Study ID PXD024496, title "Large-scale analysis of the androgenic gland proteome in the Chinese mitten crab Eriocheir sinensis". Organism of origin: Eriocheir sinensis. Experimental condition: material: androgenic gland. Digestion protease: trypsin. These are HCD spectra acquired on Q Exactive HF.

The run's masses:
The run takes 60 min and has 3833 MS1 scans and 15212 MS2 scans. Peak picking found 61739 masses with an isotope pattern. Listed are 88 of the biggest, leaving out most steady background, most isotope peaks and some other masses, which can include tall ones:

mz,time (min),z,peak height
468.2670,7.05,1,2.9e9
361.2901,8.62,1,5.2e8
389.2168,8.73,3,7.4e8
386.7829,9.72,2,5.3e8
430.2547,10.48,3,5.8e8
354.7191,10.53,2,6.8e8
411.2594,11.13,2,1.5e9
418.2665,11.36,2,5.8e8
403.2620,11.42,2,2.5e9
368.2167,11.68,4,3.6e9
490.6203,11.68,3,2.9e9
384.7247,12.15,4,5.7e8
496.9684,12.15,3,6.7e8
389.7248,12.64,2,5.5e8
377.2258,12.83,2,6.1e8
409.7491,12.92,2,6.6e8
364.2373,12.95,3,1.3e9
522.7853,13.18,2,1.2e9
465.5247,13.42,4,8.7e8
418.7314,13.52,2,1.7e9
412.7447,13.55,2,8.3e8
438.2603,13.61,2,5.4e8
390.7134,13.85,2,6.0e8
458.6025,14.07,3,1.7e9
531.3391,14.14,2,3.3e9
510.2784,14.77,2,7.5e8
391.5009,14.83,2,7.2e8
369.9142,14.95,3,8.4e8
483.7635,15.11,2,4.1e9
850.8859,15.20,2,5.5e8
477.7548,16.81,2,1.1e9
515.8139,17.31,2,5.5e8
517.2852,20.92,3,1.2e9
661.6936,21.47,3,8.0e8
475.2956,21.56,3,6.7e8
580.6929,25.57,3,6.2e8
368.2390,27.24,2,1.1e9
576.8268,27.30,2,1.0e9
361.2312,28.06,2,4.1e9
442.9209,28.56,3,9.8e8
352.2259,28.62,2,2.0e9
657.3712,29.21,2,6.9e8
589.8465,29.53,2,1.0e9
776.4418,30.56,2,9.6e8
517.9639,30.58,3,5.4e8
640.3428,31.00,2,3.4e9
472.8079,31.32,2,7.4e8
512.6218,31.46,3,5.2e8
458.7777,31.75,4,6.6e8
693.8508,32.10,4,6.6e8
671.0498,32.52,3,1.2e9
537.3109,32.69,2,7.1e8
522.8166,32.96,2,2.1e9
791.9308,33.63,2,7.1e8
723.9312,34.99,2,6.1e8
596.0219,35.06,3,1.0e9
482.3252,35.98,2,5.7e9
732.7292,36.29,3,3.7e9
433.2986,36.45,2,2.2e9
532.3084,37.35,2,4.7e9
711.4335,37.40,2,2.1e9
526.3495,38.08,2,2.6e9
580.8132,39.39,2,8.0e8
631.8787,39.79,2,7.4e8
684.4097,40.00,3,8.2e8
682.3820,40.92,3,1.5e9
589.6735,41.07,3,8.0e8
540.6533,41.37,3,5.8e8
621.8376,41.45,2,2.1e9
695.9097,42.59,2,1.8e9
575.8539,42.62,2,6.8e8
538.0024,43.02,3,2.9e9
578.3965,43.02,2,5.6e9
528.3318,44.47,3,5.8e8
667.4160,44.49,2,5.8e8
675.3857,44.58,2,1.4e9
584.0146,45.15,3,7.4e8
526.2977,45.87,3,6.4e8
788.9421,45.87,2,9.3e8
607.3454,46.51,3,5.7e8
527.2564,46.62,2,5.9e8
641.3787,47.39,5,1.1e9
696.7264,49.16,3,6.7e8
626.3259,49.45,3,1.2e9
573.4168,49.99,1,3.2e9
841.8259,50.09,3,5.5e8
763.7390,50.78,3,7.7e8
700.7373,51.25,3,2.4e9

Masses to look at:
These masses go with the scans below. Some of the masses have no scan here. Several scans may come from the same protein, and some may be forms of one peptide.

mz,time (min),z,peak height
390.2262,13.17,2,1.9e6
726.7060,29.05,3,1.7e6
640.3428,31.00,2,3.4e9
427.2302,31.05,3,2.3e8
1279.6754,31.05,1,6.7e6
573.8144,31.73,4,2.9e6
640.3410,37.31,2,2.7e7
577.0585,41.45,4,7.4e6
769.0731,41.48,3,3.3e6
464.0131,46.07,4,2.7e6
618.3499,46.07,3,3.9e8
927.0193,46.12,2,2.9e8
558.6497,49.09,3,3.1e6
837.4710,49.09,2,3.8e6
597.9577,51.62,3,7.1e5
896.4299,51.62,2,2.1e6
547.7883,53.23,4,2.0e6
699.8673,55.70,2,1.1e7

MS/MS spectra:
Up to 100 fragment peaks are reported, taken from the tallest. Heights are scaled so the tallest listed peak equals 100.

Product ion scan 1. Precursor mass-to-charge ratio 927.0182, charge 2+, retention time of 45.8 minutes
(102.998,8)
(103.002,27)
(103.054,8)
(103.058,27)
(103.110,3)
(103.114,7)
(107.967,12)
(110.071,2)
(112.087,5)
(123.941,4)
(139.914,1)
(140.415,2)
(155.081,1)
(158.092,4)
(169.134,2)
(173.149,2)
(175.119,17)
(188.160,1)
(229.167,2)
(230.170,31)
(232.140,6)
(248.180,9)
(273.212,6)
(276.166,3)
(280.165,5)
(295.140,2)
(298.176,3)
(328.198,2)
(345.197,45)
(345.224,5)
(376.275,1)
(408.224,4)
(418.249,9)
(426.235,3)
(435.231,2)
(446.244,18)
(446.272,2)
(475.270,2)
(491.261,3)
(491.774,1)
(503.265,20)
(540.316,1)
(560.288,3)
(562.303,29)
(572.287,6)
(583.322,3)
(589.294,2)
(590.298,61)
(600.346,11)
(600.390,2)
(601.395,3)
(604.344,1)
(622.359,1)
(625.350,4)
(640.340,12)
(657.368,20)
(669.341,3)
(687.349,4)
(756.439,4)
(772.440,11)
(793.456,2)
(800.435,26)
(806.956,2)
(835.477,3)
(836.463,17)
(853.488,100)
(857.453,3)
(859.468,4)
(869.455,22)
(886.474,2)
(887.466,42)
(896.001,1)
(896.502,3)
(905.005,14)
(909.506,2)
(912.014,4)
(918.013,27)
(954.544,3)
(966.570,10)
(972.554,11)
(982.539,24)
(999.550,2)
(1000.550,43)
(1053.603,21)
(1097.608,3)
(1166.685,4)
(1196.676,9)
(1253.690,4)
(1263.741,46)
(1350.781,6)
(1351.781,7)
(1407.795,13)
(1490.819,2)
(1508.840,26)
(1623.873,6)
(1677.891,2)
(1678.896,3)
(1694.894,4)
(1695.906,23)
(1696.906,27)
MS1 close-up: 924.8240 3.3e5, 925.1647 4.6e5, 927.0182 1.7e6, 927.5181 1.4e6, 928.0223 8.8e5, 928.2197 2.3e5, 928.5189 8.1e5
Peptide: (tmt)-DTGSPISIPVGPGTLGR
Posterior probability: 99%
From: ATP synthase subunit beta (ATPase, A0AAF0Z413, Eriocheir sinensis)
Fragment annotation:
  112.087 imm. R-NH3
  155.081 internal GP
  158.092 y1-NH3
  175.119 y1
  230.170 intact tag
  232.140 y2
  280.165 internal SPI-H2O
  298.176 internal SPI
  328.198 y3-NH3
  345.197 b1
  345.224 y3
  408.224 internal PVGPG
  418.249 a2
  426.235 internal PGTLG
  446.244 b2
  446.272 y4
  475.270 a3
  503.265 b3
  562.303 a4
  572.287 b4-H2O
  583.322 y6-NH3
  590.298 b4
  600.346 y6
  640.340 y7-NH3
  657.368 y7
  669.341 b5-H2O
  687.349 b5
  756.439 y8
  772.440 a6
  800.435 b6
  835.477 y9-H2O
  836.463 y9-NH3
  853.488 y9
  859.468 a7
  869.455 b7-H2O
  887.466 b7
  918.013 prec-H2O(2+)
  966.570 y10
  972.554 a8
  982.539 b8-H2O
  1000.550 b8
  1053.603 y11
  1097.608 b9
  1166.685 y12
  1196.676 b10
  1253.690 b11
  1263.741 y13
  1350.781 y14
  1351.781 y14+i

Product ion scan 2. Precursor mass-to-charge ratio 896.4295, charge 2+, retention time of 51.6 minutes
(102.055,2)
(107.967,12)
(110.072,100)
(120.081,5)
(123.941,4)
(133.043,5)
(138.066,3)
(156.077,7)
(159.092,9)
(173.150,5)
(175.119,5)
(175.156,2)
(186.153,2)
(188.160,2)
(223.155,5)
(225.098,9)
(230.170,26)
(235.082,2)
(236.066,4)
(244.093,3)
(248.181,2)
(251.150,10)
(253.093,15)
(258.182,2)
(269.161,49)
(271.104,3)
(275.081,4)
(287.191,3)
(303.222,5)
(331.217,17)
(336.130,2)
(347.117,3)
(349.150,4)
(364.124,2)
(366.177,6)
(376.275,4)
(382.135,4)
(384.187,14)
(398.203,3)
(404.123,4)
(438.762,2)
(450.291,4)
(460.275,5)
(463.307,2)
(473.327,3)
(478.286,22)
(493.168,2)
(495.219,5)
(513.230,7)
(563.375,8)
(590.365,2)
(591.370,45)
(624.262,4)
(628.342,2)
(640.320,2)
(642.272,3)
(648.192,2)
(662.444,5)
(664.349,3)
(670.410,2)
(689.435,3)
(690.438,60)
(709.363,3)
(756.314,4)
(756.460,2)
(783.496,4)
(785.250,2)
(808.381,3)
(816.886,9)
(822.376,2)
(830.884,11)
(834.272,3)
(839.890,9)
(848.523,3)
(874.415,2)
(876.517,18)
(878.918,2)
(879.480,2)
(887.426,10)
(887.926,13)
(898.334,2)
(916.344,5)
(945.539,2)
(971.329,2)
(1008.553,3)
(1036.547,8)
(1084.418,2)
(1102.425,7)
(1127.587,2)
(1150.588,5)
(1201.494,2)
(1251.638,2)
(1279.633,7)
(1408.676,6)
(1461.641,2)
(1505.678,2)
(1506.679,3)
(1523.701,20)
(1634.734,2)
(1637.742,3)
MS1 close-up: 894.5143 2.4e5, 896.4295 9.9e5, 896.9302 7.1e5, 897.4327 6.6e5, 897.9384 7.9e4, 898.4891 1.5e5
Peptide: (tmt)-TFLVWC(cam)NEEDHL
Posterior probability: 99%
From: Arginine kinase (Q9NH48, Eriocheir sinensis)
Fragment annotation:
  102.055 imm. E
  110.072 imm. H
  120.081 imm. F
  133.043 imm. C(cam)
  159.092 imm. W
  225.098 internal DH-CO
  230.170 intact tag
  244.093 internal NE
  251.150 y2-H2O
  253.093 internal DH
  269.161 y2
  275.081 internal C(cam)N
  303.222 a1
  331.217 b1
  347.117 internal WC(cam)
  364.124 internal EDH-H2O
  366.177 y3-H2O
  382.135 internal EDH
  384.187 y3
  404.123 internal C(cam)NE
  450.291 a2
  460.275 b2-H2O
  478.286 b2
  495.219 y4-H2O
  513.230 y4
  563.375 a3
  591.370 b3
  624.262 y5-H2O
  642.272 y5
  662.444 a4
  690.438 b4
  756.314 y6
  822.376 b11-NH3(2+)
  830.884 b11(2+)
  848.523 a5
  876.517 b5
  887.426 prec-H2O(2+)
  887.926 prec-NH3(2+)
  898.334 y7-H2O
  916.344 y7
  1008.553 a6
  1036.547 b6
  1084.418 y8-H2O
  1102.425 y8
  1150.588 b7
  1201.494 y9
  1251.638 a8
  1279.633 b8
  1408.676 b9
  1461.641 y11
  1505.678 b10-H2O
  1506.679 b10-NH3
  1523.701 b10

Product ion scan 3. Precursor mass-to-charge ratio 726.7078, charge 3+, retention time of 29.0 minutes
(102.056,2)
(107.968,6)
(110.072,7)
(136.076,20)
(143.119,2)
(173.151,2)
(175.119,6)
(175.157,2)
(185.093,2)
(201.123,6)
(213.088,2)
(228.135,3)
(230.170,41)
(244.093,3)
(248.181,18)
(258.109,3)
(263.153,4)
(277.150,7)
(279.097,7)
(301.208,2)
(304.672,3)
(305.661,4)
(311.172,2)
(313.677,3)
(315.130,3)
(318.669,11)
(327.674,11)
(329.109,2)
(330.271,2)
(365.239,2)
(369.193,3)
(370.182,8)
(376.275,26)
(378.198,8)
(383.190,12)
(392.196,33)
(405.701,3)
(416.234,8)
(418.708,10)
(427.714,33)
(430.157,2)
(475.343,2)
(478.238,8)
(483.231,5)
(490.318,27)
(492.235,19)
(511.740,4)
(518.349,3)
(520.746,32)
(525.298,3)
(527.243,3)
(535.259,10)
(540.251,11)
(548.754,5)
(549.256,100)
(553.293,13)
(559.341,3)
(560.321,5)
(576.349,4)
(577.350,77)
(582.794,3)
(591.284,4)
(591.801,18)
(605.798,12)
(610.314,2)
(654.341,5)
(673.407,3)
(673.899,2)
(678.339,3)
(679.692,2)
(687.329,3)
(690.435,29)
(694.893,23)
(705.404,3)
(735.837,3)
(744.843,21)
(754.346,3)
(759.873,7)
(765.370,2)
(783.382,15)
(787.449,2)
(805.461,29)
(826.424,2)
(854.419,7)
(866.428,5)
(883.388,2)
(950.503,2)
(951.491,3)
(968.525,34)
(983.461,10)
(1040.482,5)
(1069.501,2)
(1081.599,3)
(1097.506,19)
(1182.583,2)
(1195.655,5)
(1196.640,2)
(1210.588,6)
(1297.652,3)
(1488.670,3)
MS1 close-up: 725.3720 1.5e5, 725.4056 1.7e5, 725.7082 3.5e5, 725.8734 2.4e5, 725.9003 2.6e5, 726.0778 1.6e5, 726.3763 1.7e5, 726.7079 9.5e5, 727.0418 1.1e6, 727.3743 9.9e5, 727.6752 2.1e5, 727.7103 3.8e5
Peptide: (tmt)-GEHTEAEGGIYDISNK(tmt)
Posterior probability: 99%
From: Arginine kinase (Q9NH48, Eriocheir sinensis)
Fragment annotation:
  102.056 imm. E
  110.072 imm. H
  136.076 imm. Y
  201.123 internal IS
  228.135 internal GGI
  230.170 intact tag
  244.093 internal EGG
  258.109 internal AEG
  277.150 b3(2+)
  279.097 internal YD
  315.130 internal AEGG
  318.669 b4-H2O(2+)
  327.674 b4(2+)
  376.275 y1
  383.190 b5-H2O(2+)
  392.196 b5(2+)
  416.234 b2
  418.708 b6-H2O(2+)
  427.714 b6(2+)
  483.231 b7-H2O(2+)
  490.318 y2
  492.235 b7(2+)
  511.740 b8-H2O(2+)
  520.746 b8(2+)
  525.298 a3
  540.251 b9-H2O(2+)
  549.256 b9(2+)
  553.293 b3
  559.341 y3-H2O
  560.321 y3-NH3
  577.350 y3
  605.798 b10(2+)
  654.341 b4
  673.407 y4-NH3
  687.329 b11(2+)
  690.435 y4
  735.837 b12-H2O(2+)
  744.843 b12(2+)
  765.370 b5-H2O
  783.382 b5
  787.449 y5-H2O
  805.461 y5
  826.424 a6
  854.419 b6
  951.491 y6-NH3
  968.525 y6
  983.461 b7
  1040.482 b8
  1081.599 y7
  1097.506 b9
  1195.655 y9
  1210.588 b10
  1488.670 b12

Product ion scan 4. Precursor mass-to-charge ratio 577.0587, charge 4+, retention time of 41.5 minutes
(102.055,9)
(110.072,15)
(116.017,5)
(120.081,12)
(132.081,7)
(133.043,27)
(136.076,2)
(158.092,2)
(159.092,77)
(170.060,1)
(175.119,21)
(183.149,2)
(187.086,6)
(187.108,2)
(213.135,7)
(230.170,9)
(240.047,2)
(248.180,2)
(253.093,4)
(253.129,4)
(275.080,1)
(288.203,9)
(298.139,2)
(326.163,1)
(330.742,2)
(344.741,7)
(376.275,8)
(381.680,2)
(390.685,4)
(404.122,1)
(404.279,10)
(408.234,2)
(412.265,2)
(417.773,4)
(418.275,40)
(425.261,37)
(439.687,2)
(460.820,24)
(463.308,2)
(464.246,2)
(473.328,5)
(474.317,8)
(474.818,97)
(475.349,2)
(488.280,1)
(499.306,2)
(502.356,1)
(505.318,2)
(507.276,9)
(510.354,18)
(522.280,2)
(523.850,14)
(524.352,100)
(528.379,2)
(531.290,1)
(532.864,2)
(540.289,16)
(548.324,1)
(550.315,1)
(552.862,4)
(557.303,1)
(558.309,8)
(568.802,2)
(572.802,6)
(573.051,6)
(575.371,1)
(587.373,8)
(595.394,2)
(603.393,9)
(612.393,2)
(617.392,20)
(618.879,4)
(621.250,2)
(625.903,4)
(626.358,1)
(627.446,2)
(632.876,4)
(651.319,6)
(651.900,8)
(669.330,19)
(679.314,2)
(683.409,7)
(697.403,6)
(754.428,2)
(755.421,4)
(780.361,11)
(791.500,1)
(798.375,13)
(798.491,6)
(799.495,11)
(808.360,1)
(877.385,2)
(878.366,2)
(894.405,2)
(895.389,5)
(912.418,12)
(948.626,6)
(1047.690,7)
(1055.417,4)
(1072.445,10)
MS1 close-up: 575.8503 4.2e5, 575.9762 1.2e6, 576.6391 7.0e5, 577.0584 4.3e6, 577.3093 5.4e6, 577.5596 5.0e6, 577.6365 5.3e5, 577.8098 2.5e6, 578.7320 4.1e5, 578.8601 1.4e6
Peptide: (tmt)-K(tmt)TFLVWC(cam)NEEDHLR
Posterior probability: 99%
From: Arginine kinase (Q9NH48, Eriocheir sinensis)
Fragment annotation:
  102.055 imm. E
  110.072 imm. H
  120.081 imm. F
  133.043 imm. C(cam)
  158.092 y1-NH3
  159.092 imm. W
  175.119 y1
  213.135 y3(2+)
  230.170 intact tag
  253.093 internal DH
  275.080 internal C(cam)N
  288.203 y2
  326.163 y5-H2O(2+)
  344.741 b2(2+)
  390.685 y6-H2O(2+)
  404.122 internal C(cam)NE
  408.234 y3-NH3
  418.275 b3(2+)
  425.261 y3
  474.818 b4(2+)
  522.280 y4-H2O
  524.352 b5(2+)
  540.289 y4
  572.802 prec-NH3(4+)
  573.051 prec-NH3(4+)+i
  617.392 b6(2+)
  621.250 y9-NH3(2+)
  651.319 y5-H2O
  669.330 y5
  697.403 b7(2+)
  754.428 b8(2+)
  780.361 y6-H2O
  798.375 y6
  894.405 y7-H2O
  895.389 y7-NH3
  912.418 y7
  948.626 b4
  1047.690 b5
  1055.417 y8-NH3
  1072.445 y8

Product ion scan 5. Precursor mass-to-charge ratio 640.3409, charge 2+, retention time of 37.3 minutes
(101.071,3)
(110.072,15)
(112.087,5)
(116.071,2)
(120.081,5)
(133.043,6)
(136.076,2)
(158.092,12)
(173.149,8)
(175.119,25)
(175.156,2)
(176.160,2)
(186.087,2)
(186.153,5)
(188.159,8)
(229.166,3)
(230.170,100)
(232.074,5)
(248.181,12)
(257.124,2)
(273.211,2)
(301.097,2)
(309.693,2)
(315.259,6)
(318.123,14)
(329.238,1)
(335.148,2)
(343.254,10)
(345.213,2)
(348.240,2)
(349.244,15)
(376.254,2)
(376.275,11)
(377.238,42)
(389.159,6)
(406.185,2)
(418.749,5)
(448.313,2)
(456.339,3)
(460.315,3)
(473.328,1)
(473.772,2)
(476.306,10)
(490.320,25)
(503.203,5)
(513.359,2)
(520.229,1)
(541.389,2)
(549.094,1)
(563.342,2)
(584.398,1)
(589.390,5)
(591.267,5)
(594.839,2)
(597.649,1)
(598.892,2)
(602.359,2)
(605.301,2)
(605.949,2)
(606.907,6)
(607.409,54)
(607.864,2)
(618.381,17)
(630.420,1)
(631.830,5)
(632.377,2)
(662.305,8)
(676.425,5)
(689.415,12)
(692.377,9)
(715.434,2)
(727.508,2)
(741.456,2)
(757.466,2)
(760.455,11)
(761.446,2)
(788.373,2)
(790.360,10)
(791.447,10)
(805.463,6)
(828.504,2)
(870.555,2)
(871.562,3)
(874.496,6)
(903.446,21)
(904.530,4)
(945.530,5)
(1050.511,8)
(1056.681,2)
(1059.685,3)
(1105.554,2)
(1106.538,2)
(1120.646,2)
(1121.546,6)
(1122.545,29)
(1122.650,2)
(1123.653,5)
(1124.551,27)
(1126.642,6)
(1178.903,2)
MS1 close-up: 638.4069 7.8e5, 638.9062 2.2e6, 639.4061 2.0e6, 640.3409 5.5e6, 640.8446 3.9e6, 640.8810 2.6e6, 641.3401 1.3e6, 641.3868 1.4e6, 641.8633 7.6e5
Peptide: (tmt)-FLQAANAC(cam)R
Posterior probability: 99%
From: Arginine kinase (Q9NH48, Eriocheir sinensis)
Fragment annotation:
  101.071 imm. Q
  112.087 imm. R-NH3
  120.081 imm. F
  133.043 imm. C(cam)
  158.092 y1-NH3
  175.119 y1
  230.170 intact tag
  257.124 internal AAN
  318.123 y2-NH3
  335.148 y2
  349.244 a1
  377.238 b1
  389.159 y3-NH3
  406.185 y3
  490.320 b2
  503.203 y4-NH3
  520.229 y4
  591.267 y5
  618.381 b3
  631.830 prec-NH3(2+)
  662.305 y6
  689.415 b4
  760.455 b5
  790.360 y7
  874.496 b6
  903.446 y8
  945.530 b7
  1105.554 b8

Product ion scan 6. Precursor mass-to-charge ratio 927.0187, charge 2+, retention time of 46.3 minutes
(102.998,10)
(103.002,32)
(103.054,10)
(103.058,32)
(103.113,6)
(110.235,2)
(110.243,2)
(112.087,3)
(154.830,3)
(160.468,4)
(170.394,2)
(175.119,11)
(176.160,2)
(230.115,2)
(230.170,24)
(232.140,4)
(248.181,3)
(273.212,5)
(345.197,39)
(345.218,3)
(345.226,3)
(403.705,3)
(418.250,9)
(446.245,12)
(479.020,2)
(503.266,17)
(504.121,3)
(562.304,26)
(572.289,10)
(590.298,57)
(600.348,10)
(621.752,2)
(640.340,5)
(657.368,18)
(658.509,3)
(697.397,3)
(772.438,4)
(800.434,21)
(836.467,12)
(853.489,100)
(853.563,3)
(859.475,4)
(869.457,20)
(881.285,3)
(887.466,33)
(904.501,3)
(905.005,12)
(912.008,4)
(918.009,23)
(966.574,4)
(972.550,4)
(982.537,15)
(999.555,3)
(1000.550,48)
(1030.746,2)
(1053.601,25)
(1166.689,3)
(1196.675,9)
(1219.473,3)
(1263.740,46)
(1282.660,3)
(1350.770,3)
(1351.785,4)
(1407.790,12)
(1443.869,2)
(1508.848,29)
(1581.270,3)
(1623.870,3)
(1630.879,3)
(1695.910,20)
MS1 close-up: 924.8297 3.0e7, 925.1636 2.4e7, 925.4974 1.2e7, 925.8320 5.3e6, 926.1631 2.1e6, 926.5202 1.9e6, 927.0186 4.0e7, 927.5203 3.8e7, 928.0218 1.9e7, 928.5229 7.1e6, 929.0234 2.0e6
The same precursor as scan 1. The peaks in common include scan 1's y3, y6, y7, y9, y10, y11, y12 and y13.
Peptide: (tmt)-DTGSPISIPVGPGTLGR
Posterior probability: 99%
From: ATP synthase subunit beta (ATPase, A0AAF0Z413, Eriocheir sinensis)
Fragment annotation:
  112.087 imm. R-NH3
  175.119 y1
  230.170 intact tag
  232.140 y2
  345.197 b1
  345.226 y3
  418.250 a2
  446.245 b2
  503.266 b3
  562.304 a4
  572.289 b4-H2O
  590.298 b4
  600.348 y6
  640.340 y7-NH3
  657.368 y7
  772.438 a6
  800.434 b6
  836.467 y9-NH3
  853.489 y9
  859.475 a7
  869.457 b7-H2O
  887.466 b7
  918.009 prec-H2O(2+)
  966.574 y10
  972.550 a8
  982.537 b8-H2O
  1000.550 b8
  1053.601 y11
  1166.689 y12
  1196.675 b10
  1263.740 y13
  1508.848 y16

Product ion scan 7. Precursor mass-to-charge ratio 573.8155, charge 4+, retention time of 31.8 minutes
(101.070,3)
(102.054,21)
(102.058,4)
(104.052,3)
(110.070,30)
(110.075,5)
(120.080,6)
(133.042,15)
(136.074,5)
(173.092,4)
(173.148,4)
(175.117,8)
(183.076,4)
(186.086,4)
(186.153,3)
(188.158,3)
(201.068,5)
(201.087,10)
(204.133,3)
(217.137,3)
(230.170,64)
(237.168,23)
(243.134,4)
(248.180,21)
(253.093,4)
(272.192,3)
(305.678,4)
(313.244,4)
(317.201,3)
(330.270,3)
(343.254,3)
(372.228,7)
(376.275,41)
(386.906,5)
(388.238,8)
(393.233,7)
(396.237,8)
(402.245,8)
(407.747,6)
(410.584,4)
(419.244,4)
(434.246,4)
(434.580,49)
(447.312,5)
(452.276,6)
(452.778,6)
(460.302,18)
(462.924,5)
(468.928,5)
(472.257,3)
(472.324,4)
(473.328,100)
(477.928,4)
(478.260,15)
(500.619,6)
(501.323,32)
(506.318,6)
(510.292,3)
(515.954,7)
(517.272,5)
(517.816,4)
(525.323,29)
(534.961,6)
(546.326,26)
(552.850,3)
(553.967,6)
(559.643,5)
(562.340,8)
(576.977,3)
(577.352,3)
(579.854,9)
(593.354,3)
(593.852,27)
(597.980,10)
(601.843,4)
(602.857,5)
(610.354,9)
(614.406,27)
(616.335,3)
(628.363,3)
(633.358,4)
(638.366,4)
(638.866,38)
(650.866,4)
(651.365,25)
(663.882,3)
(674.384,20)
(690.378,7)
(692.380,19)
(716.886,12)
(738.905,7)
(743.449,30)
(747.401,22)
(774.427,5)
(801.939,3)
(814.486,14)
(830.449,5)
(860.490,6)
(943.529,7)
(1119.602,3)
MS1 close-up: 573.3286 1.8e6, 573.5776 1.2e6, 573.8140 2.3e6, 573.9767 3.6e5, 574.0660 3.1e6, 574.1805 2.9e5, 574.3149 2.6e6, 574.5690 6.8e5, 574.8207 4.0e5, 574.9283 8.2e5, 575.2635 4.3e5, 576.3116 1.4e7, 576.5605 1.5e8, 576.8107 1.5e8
Peptide: (tmt)-YIADK(tmt)HN(deam)MLGGC(cam)PK(tmt)
Posterior probability: 98%
From: Glutathione S-transferase class-mu 26 kDa isozyme (P08515, Schistosoma japonicum)
Fragment annotation:
  104.052 imm. M
  110.070 imm. H
  133.042 imm. C(cam)
  136.074 imm. Y
  230.170 intact tag
  237.168 y2(2+)
  253.093 internal HN(deam)
  376.275 y1
  393.233 b1
  396.237 b6(3+)
  434.580 b7(3+)
  473.328 y2
  478.260 b8(3+)
  506.318 b2
  515.954 b9(3+)
  525.323 b5(2+)
  534.961 b10(3+)
  553.967 b11(3+)
  577.352 b3
  593.852 b6(2+)
  610.354 internal DK(tmt)H
  616.335 y3-NH3
  633.358 y3
  651.365 b7(2+)
  690.378 y4
  692.380 b4
  716.886 b8(2+)
  747.401 y5
  801.939 b10(2+)
  830.449 b11(2+)
  860.490 y6

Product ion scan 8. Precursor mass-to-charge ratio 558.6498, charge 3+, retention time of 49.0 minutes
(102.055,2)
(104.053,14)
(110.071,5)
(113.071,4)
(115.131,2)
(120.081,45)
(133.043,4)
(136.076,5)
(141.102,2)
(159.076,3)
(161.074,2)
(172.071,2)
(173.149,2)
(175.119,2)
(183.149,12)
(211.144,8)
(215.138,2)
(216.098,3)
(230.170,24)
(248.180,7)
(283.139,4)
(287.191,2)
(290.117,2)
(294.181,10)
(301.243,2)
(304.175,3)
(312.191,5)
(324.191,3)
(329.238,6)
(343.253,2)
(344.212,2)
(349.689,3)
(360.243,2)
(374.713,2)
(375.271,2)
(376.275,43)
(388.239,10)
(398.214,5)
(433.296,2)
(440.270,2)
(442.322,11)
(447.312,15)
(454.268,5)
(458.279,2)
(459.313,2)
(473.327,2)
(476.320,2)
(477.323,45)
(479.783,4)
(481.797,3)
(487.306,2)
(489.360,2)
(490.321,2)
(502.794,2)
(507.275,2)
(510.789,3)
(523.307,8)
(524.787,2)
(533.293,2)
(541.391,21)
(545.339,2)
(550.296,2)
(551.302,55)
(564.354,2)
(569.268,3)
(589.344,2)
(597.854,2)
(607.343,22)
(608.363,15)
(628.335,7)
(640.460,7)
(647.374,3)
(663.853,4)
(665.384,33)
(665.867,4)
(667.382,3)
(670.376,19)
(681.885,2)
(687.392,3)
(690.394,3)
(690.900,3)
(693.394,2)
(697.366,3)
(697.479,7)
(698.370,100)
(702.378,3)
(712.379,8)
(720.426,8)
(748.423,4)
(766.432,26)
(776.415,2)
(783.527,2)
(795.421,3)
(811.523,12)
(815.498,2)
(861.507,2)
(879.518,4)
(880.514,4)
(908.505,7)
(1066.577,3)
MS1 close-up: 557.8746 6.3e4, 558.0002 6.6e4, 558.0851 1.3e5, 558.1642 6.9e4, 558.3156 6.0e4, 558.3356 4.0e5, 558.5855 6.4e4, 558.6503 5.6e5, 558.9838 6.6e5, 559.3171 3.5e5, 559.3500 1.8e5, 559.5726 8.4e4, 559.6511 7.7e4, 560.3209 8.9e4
Peptide: (tmt)-GTYFPLTGMTK(tmt)
Posterior probability: 99%
From: Arginine kinase (Q9NH48, Eriocheir sinensis)
Fragment annotation:
  104.053 imm. M
  120.081 imm. F
  136.076 imm. Y
  159.076 internal TG
  183.149 internal PL-CO
  211.144 internal PL
  215.138 internal LT
  230.170 intact tag
  287.191 b1
  290.117 internal TGM
  294.181 internal PLT-H2O
  312.191 internal PLT
  324.191 y4-H2O(2+)
  360.243 a2
  374.713 y5-H2O(2+)
  376.275 y1
  388.239 b2
  459.313 y2-H2O
  477.323 y2
  479.783 y7-H2O(2+)
  523.307 a3
  533.293 b3-H2O
  551.302 b3
  608.363 y3
  647.374 y4-H2O
  665.384 y4
  670.376 a4
  698.370 b4
  748.423 y5-H2O
  766.432 y5
  795.421 b5
  861.507 y6-H2O
  879.518 y6
  880.514 a6
  908.505 b6
  1066.577 b8

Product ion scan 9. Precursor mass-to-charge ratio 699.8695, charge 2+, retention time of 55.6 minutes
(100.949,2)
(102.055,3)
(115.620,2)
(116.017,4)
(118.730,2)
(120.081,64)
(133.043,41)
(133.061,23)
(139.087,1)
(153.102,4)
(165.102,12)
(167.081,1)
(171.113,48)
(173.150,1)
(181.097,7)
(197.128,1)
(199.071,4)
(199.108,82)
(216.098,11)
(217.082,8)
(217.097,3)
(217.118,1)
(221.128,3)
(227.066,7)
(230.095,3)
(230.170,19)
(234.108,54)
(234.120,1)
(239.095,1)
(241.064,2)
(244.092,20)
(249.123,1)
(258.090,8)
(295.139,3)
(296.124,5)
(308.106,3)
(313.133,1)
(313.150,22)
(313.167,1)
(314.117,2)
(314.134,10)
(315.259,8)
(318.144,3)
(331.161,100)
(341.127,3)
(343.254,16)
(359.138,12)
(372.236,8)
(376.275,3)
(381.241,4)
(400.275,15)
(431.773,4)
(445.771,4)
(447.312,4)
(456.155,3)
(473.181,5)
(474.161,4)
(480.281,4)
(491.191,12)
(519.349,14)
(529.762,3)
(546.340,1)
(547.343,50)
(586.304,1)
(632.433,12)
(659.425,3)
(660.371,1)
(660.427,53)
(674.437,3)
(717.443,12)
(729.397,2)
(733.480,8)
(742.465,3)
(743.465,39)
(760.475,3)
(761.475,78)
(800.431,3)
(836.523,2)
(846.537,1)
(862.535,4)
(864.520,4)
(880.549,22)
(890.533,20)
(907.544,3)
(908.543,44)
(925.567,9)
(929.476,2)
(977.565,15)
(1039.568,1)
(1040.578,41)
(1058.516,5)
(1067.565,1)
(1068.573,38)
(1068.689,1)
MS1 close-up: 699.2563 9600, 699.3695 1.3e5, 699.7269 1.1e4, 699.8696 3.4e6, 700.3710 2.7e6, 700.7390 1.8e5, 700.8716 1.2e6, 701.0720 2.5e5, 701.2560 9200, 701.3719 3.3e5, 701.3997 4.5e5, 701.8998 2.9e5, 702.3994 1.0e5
Peptide: (tmt)-LGFLTFC(cam)PTN
Posterior probability: 99%
From: Arginine kinase (Q9NH48, Eriocheir sinensis)
Fragment annotation:
  120.081 imm. F
  133.043 imm. C(cam)
  133.061 y1
  171.113 internal PT-CO
  181.097 internal PT-H2O
  199.108 internal PT
  216.098 y2-H2O
  217.082 y2-NH3
  221.128 internal TF-CO
  230.095 internal C(cam)P-CO
  230.170 intact tag
  234.108 y2
  249.123 internal TF
  258.090 internal C(cam)P
  308.106 internal FC(cam)
  313.150 y3-H2O
  314.134 y3-NH3
  315.259 a1
  331.161 y3
  341.127 internal C(cam)PT-H2O
  343.254 b1
  359.138 internal C(cam)PT
  400.275 b2
  473.181 y4-H2O
  474.161 y4-NH3
  491.191 y4
  519.349 a3
  547.343 b3
  632.433 a4
  660.427 b4
  733.480 a5
  743.465 b5-H2O
  761.475 b5
  880.549 a6
  890.533 b6-H2O
  908.543 b6
  1040.578 a7
  1068.573 b7

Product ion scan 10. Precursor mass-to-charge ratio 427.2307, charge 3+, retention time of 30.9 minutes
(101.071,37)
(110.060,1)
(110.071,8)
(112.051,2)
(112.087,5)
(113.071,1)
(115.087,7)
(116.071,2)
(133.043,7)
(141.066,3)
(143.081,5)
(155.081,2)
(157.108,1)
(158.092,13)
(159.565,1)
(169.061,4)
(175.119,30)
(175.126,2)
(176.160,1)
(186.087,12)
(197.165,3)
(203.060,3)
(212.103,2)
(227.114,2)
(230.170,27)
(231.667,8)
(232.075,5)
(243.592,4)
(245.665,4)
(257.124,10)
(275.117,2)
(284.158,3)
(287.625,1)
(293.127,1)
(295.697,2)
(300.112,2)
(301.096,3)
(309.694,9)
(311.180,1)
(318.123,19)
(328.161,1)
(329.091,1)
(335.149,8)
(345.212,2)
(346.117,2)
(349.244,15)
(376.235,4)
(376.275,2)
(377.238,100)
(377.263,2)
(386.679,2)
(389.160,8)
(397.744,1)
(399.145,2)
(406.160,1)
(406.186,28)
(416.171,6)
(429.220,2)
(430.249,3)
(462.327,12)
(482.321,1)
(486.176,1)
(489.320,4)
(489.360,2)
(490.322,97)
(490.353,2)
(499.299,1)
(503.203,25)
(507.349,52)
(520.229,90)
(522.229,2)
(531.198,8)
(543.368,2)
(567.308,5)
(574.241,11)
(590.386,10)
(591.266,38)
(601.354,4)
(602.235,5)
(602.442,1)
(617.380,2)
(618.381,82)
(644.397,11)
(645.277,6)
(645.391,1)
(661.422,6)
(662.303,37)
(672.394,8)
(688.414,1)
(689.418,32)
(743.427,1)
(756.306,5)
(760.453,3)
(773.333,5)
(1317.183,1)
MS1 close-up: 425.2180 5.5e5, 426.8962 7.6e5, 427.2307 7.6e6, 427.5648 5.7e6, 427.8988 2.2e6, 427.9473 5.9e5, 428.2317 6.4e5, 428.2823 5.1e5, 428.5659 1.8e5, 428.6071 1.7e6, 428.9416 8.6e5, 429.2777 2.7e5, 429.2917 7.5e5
The same neutral mass as scan 5, in a different charge state, but 6 min earlier. Recurring here: that scan's b4, b5, y1, y2, y3, y4, y5 and y6.
Peptide: (tmt)-FLQAANAC(cam)R
Posterior probability: 99%
From: Arginine kinase (Q9NH48, Eriocheir sinensis)
Fragment annotation:
  101.071 imm. Q
  112.087 imm. R-NH3
  115.087 internal AA-CO
  133.043 imm. C(cam)
  143.081 internal AA
  157.108 y1-H2O
  158.092 y1-NH3
  159.565 y2-NH3(2+)
  175.119 y1
  186.087 internal AN
  230.170 intact tag
  232.075 internal AC(cam)
  257.124 internal AAN
  287.625 y5-NH3(2+)
  318.123 y2-NH3
  328.161 internal AANA
  335.149 y2
  346.117 internal NAC(cam)
  349.244 a1
  377.238 b1
  389.160 y3-NH3
  406.186 y3
  462.327 a2
  490.322 b2
  503.203 y4-NH3
  520.229 y4
  574.241 y5-NH3
  590.386 a3
  591.266 y5
  601.354 b3-NH3
  618.381 b3
  645.277 y6-NH3
  661.422 a4
  662.303 y6
  672.394 b4-NH3
  689.418 b4
  743.427 b5-NH3
  760.453 b5
  773.333 y7-NH3

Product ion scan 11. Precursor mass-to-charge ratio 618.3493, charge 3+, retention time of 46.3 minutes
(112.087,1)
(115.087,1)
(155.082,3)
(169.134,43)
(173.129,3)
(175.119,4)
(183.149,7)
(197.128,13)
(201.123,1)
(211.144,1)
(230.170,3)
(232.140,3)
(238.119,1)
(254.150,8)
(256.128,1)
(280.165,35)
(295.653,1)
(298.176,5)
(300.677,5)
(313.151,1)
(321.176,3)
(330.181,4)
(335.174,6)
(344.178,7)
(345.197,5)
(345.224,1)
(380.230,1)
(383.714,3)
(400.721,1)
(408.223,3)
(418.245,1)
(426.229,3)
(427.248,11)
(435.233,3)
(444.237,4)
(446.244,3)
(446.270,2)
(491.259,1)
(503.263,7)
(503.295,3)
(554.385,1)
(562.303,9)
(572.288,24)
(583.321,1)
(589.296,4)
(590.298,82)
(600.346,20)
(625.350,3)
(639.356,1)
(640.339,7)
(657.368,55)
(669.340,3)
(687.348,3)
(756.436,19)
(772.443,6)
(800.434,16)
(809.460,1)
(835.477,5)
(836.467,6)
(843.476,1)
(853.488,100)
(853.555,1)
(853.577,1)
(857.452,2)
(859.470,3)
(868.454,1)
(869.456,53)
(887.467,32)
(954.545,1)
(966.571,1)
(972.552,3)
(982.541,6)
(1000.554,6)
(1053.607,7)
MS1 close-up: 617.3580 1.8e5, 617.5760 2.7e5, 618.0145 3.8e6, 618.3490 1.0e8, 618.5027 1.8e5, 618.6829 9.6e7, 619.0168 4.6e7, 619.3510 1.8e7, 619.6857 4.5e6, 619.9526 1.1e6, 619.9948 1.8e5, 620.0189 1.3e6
The same neutral mass as scan 6, in a different charge state and at about the same time. The peaks in common include scan 6's y1, y2, y3, y6, y7, y9, y10 and y11.
Peptide: (tmt)-DTGSPISIPVGPGTLGR
Posterior probability: 99%
From: ATP synthase subunit beta (ATPase, A0AAF0Z413, Eriocheir sinensis)
Fragment annotation:
  112.087 imm. R-NH3
  155.082 internal GP
  169.134 internal PV-CO
  173.129 internal IS-CO
  175.119 y1
  183.149 internal PI-CO
  197.128 internal PV
  201.123 internal IS
  211.144 internal PI
  230.170 intact tag
  232.140 y2
  238.119 internal PGT-H2O
  254.150 internal PVG
  256.128 internal PGT
  280.165 internal SPI-H2O
  298.176 internal SPI
  300.677 y6(2+)
  313.151 internal GPGT
  345.197 b1
  345.224 y3
  408.223 internal PVGPG
  418.245 a2
  427.248 y9(2+)
  446.244 b2
  446.270 y4
  503.263 b3
  503.295 y5
  562.303 a4
  572.288 b4-H2O
  583.321 y6-NH3
  590.298 b4
  600.346 y6
  639.356 y7-H2O
  640.339 y7-NH3
  657.368 y7
  669.340 b5-H2O
  687.348 b5
  756.436 y8
  772.443 a6
  800.434 b6
  835.477 y9-H2O
  836.467 y9-NH3
  853.488 y9
  859.470 a7
  869.456 b7-H2O
  887.467 b7
  966.571 y10
  972.552 a8
  982.541 b8-H2O
  1000.554 b8
  1053.607 y11

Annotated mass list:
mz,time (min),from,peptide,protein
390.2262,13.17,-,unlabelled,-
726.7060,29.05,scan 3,(tmt)-GEHTEAEGGIYDISNK(tmt),Arginine kinase (Q9NH48)
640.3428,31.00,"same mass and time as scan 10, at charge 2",(tmt)-FLQAANAC(cam)R,Arginine kinase (Q9NH48)
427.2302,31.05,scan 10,(tmt)-FLQAANAC(cam)R,Arginine kinase (Q9NH48)
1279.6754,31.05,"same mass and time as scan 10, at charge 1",(tmt)-FLQAANAC(cam)R,Arginine kinase (Q9NH48)
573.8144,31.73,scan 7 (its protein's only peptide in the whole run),(tmt)-YIADK(tmt)HN(deam)MLGGC(cam)PK(tmt),Glutathione S-transferase class-mu 26 kDa isozyme (P08515) (rests on one peptide)
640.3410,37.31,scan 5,(tmt)-FLQAANAC(cam)R,Arginine kinase (Q9NH48)
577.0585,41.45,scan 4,(tmt)-K(tmt)TFLVWC(cam)NEEDHLR,Arginine kinase (Q9NH48)
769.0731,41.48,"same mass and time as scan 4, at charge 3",(tmt)-K(tmt)TFLVWC(cam)NEEDHLR,Arginine kinase (Q9NH48)
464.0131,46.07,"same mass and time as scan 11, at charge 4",(tmt)-DTGSPISIPVGPGTLGR,ATPase
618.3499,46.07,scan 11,(tmt)-DTGSPISIPVGPGTLGR,ATPase
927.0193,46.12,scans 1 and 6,(tmt)-DTGSPISIPVGPGTLGR,ATPase
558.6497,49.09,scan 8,(tmt)-GTYFPLTGMTK(tmt),Arginine kinase (Q9NH48)
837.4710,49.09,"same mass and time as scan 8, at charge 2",(tmt)-GTYFPLTGMTK(tmt),Arginine kinase (Q9NH48)
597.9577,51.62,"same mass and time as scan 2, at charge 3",(tmt)-TFLVWC(cam)NEEDHL,Arginine kinase (Q9NH48)
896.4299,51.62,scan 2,(tmt)-TFLVWC(cam)NEEDHL,Arginine kinase (Q9NH48)
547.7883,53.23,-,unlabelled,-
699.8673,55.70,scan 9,(tmt)-LGFLTFC(cam)PTN,Arginine kinase (Q9NH48)

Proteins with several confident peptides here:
- Scans 2, 3, 4, 5, 8, 9 and 10: 6 peptides of Arginine kinase (Q9NH48, Eriocheir sinensis). These scans cover residues 165-175, 194-202, 216-229, 265-274 and 313-328 of its 357 residues.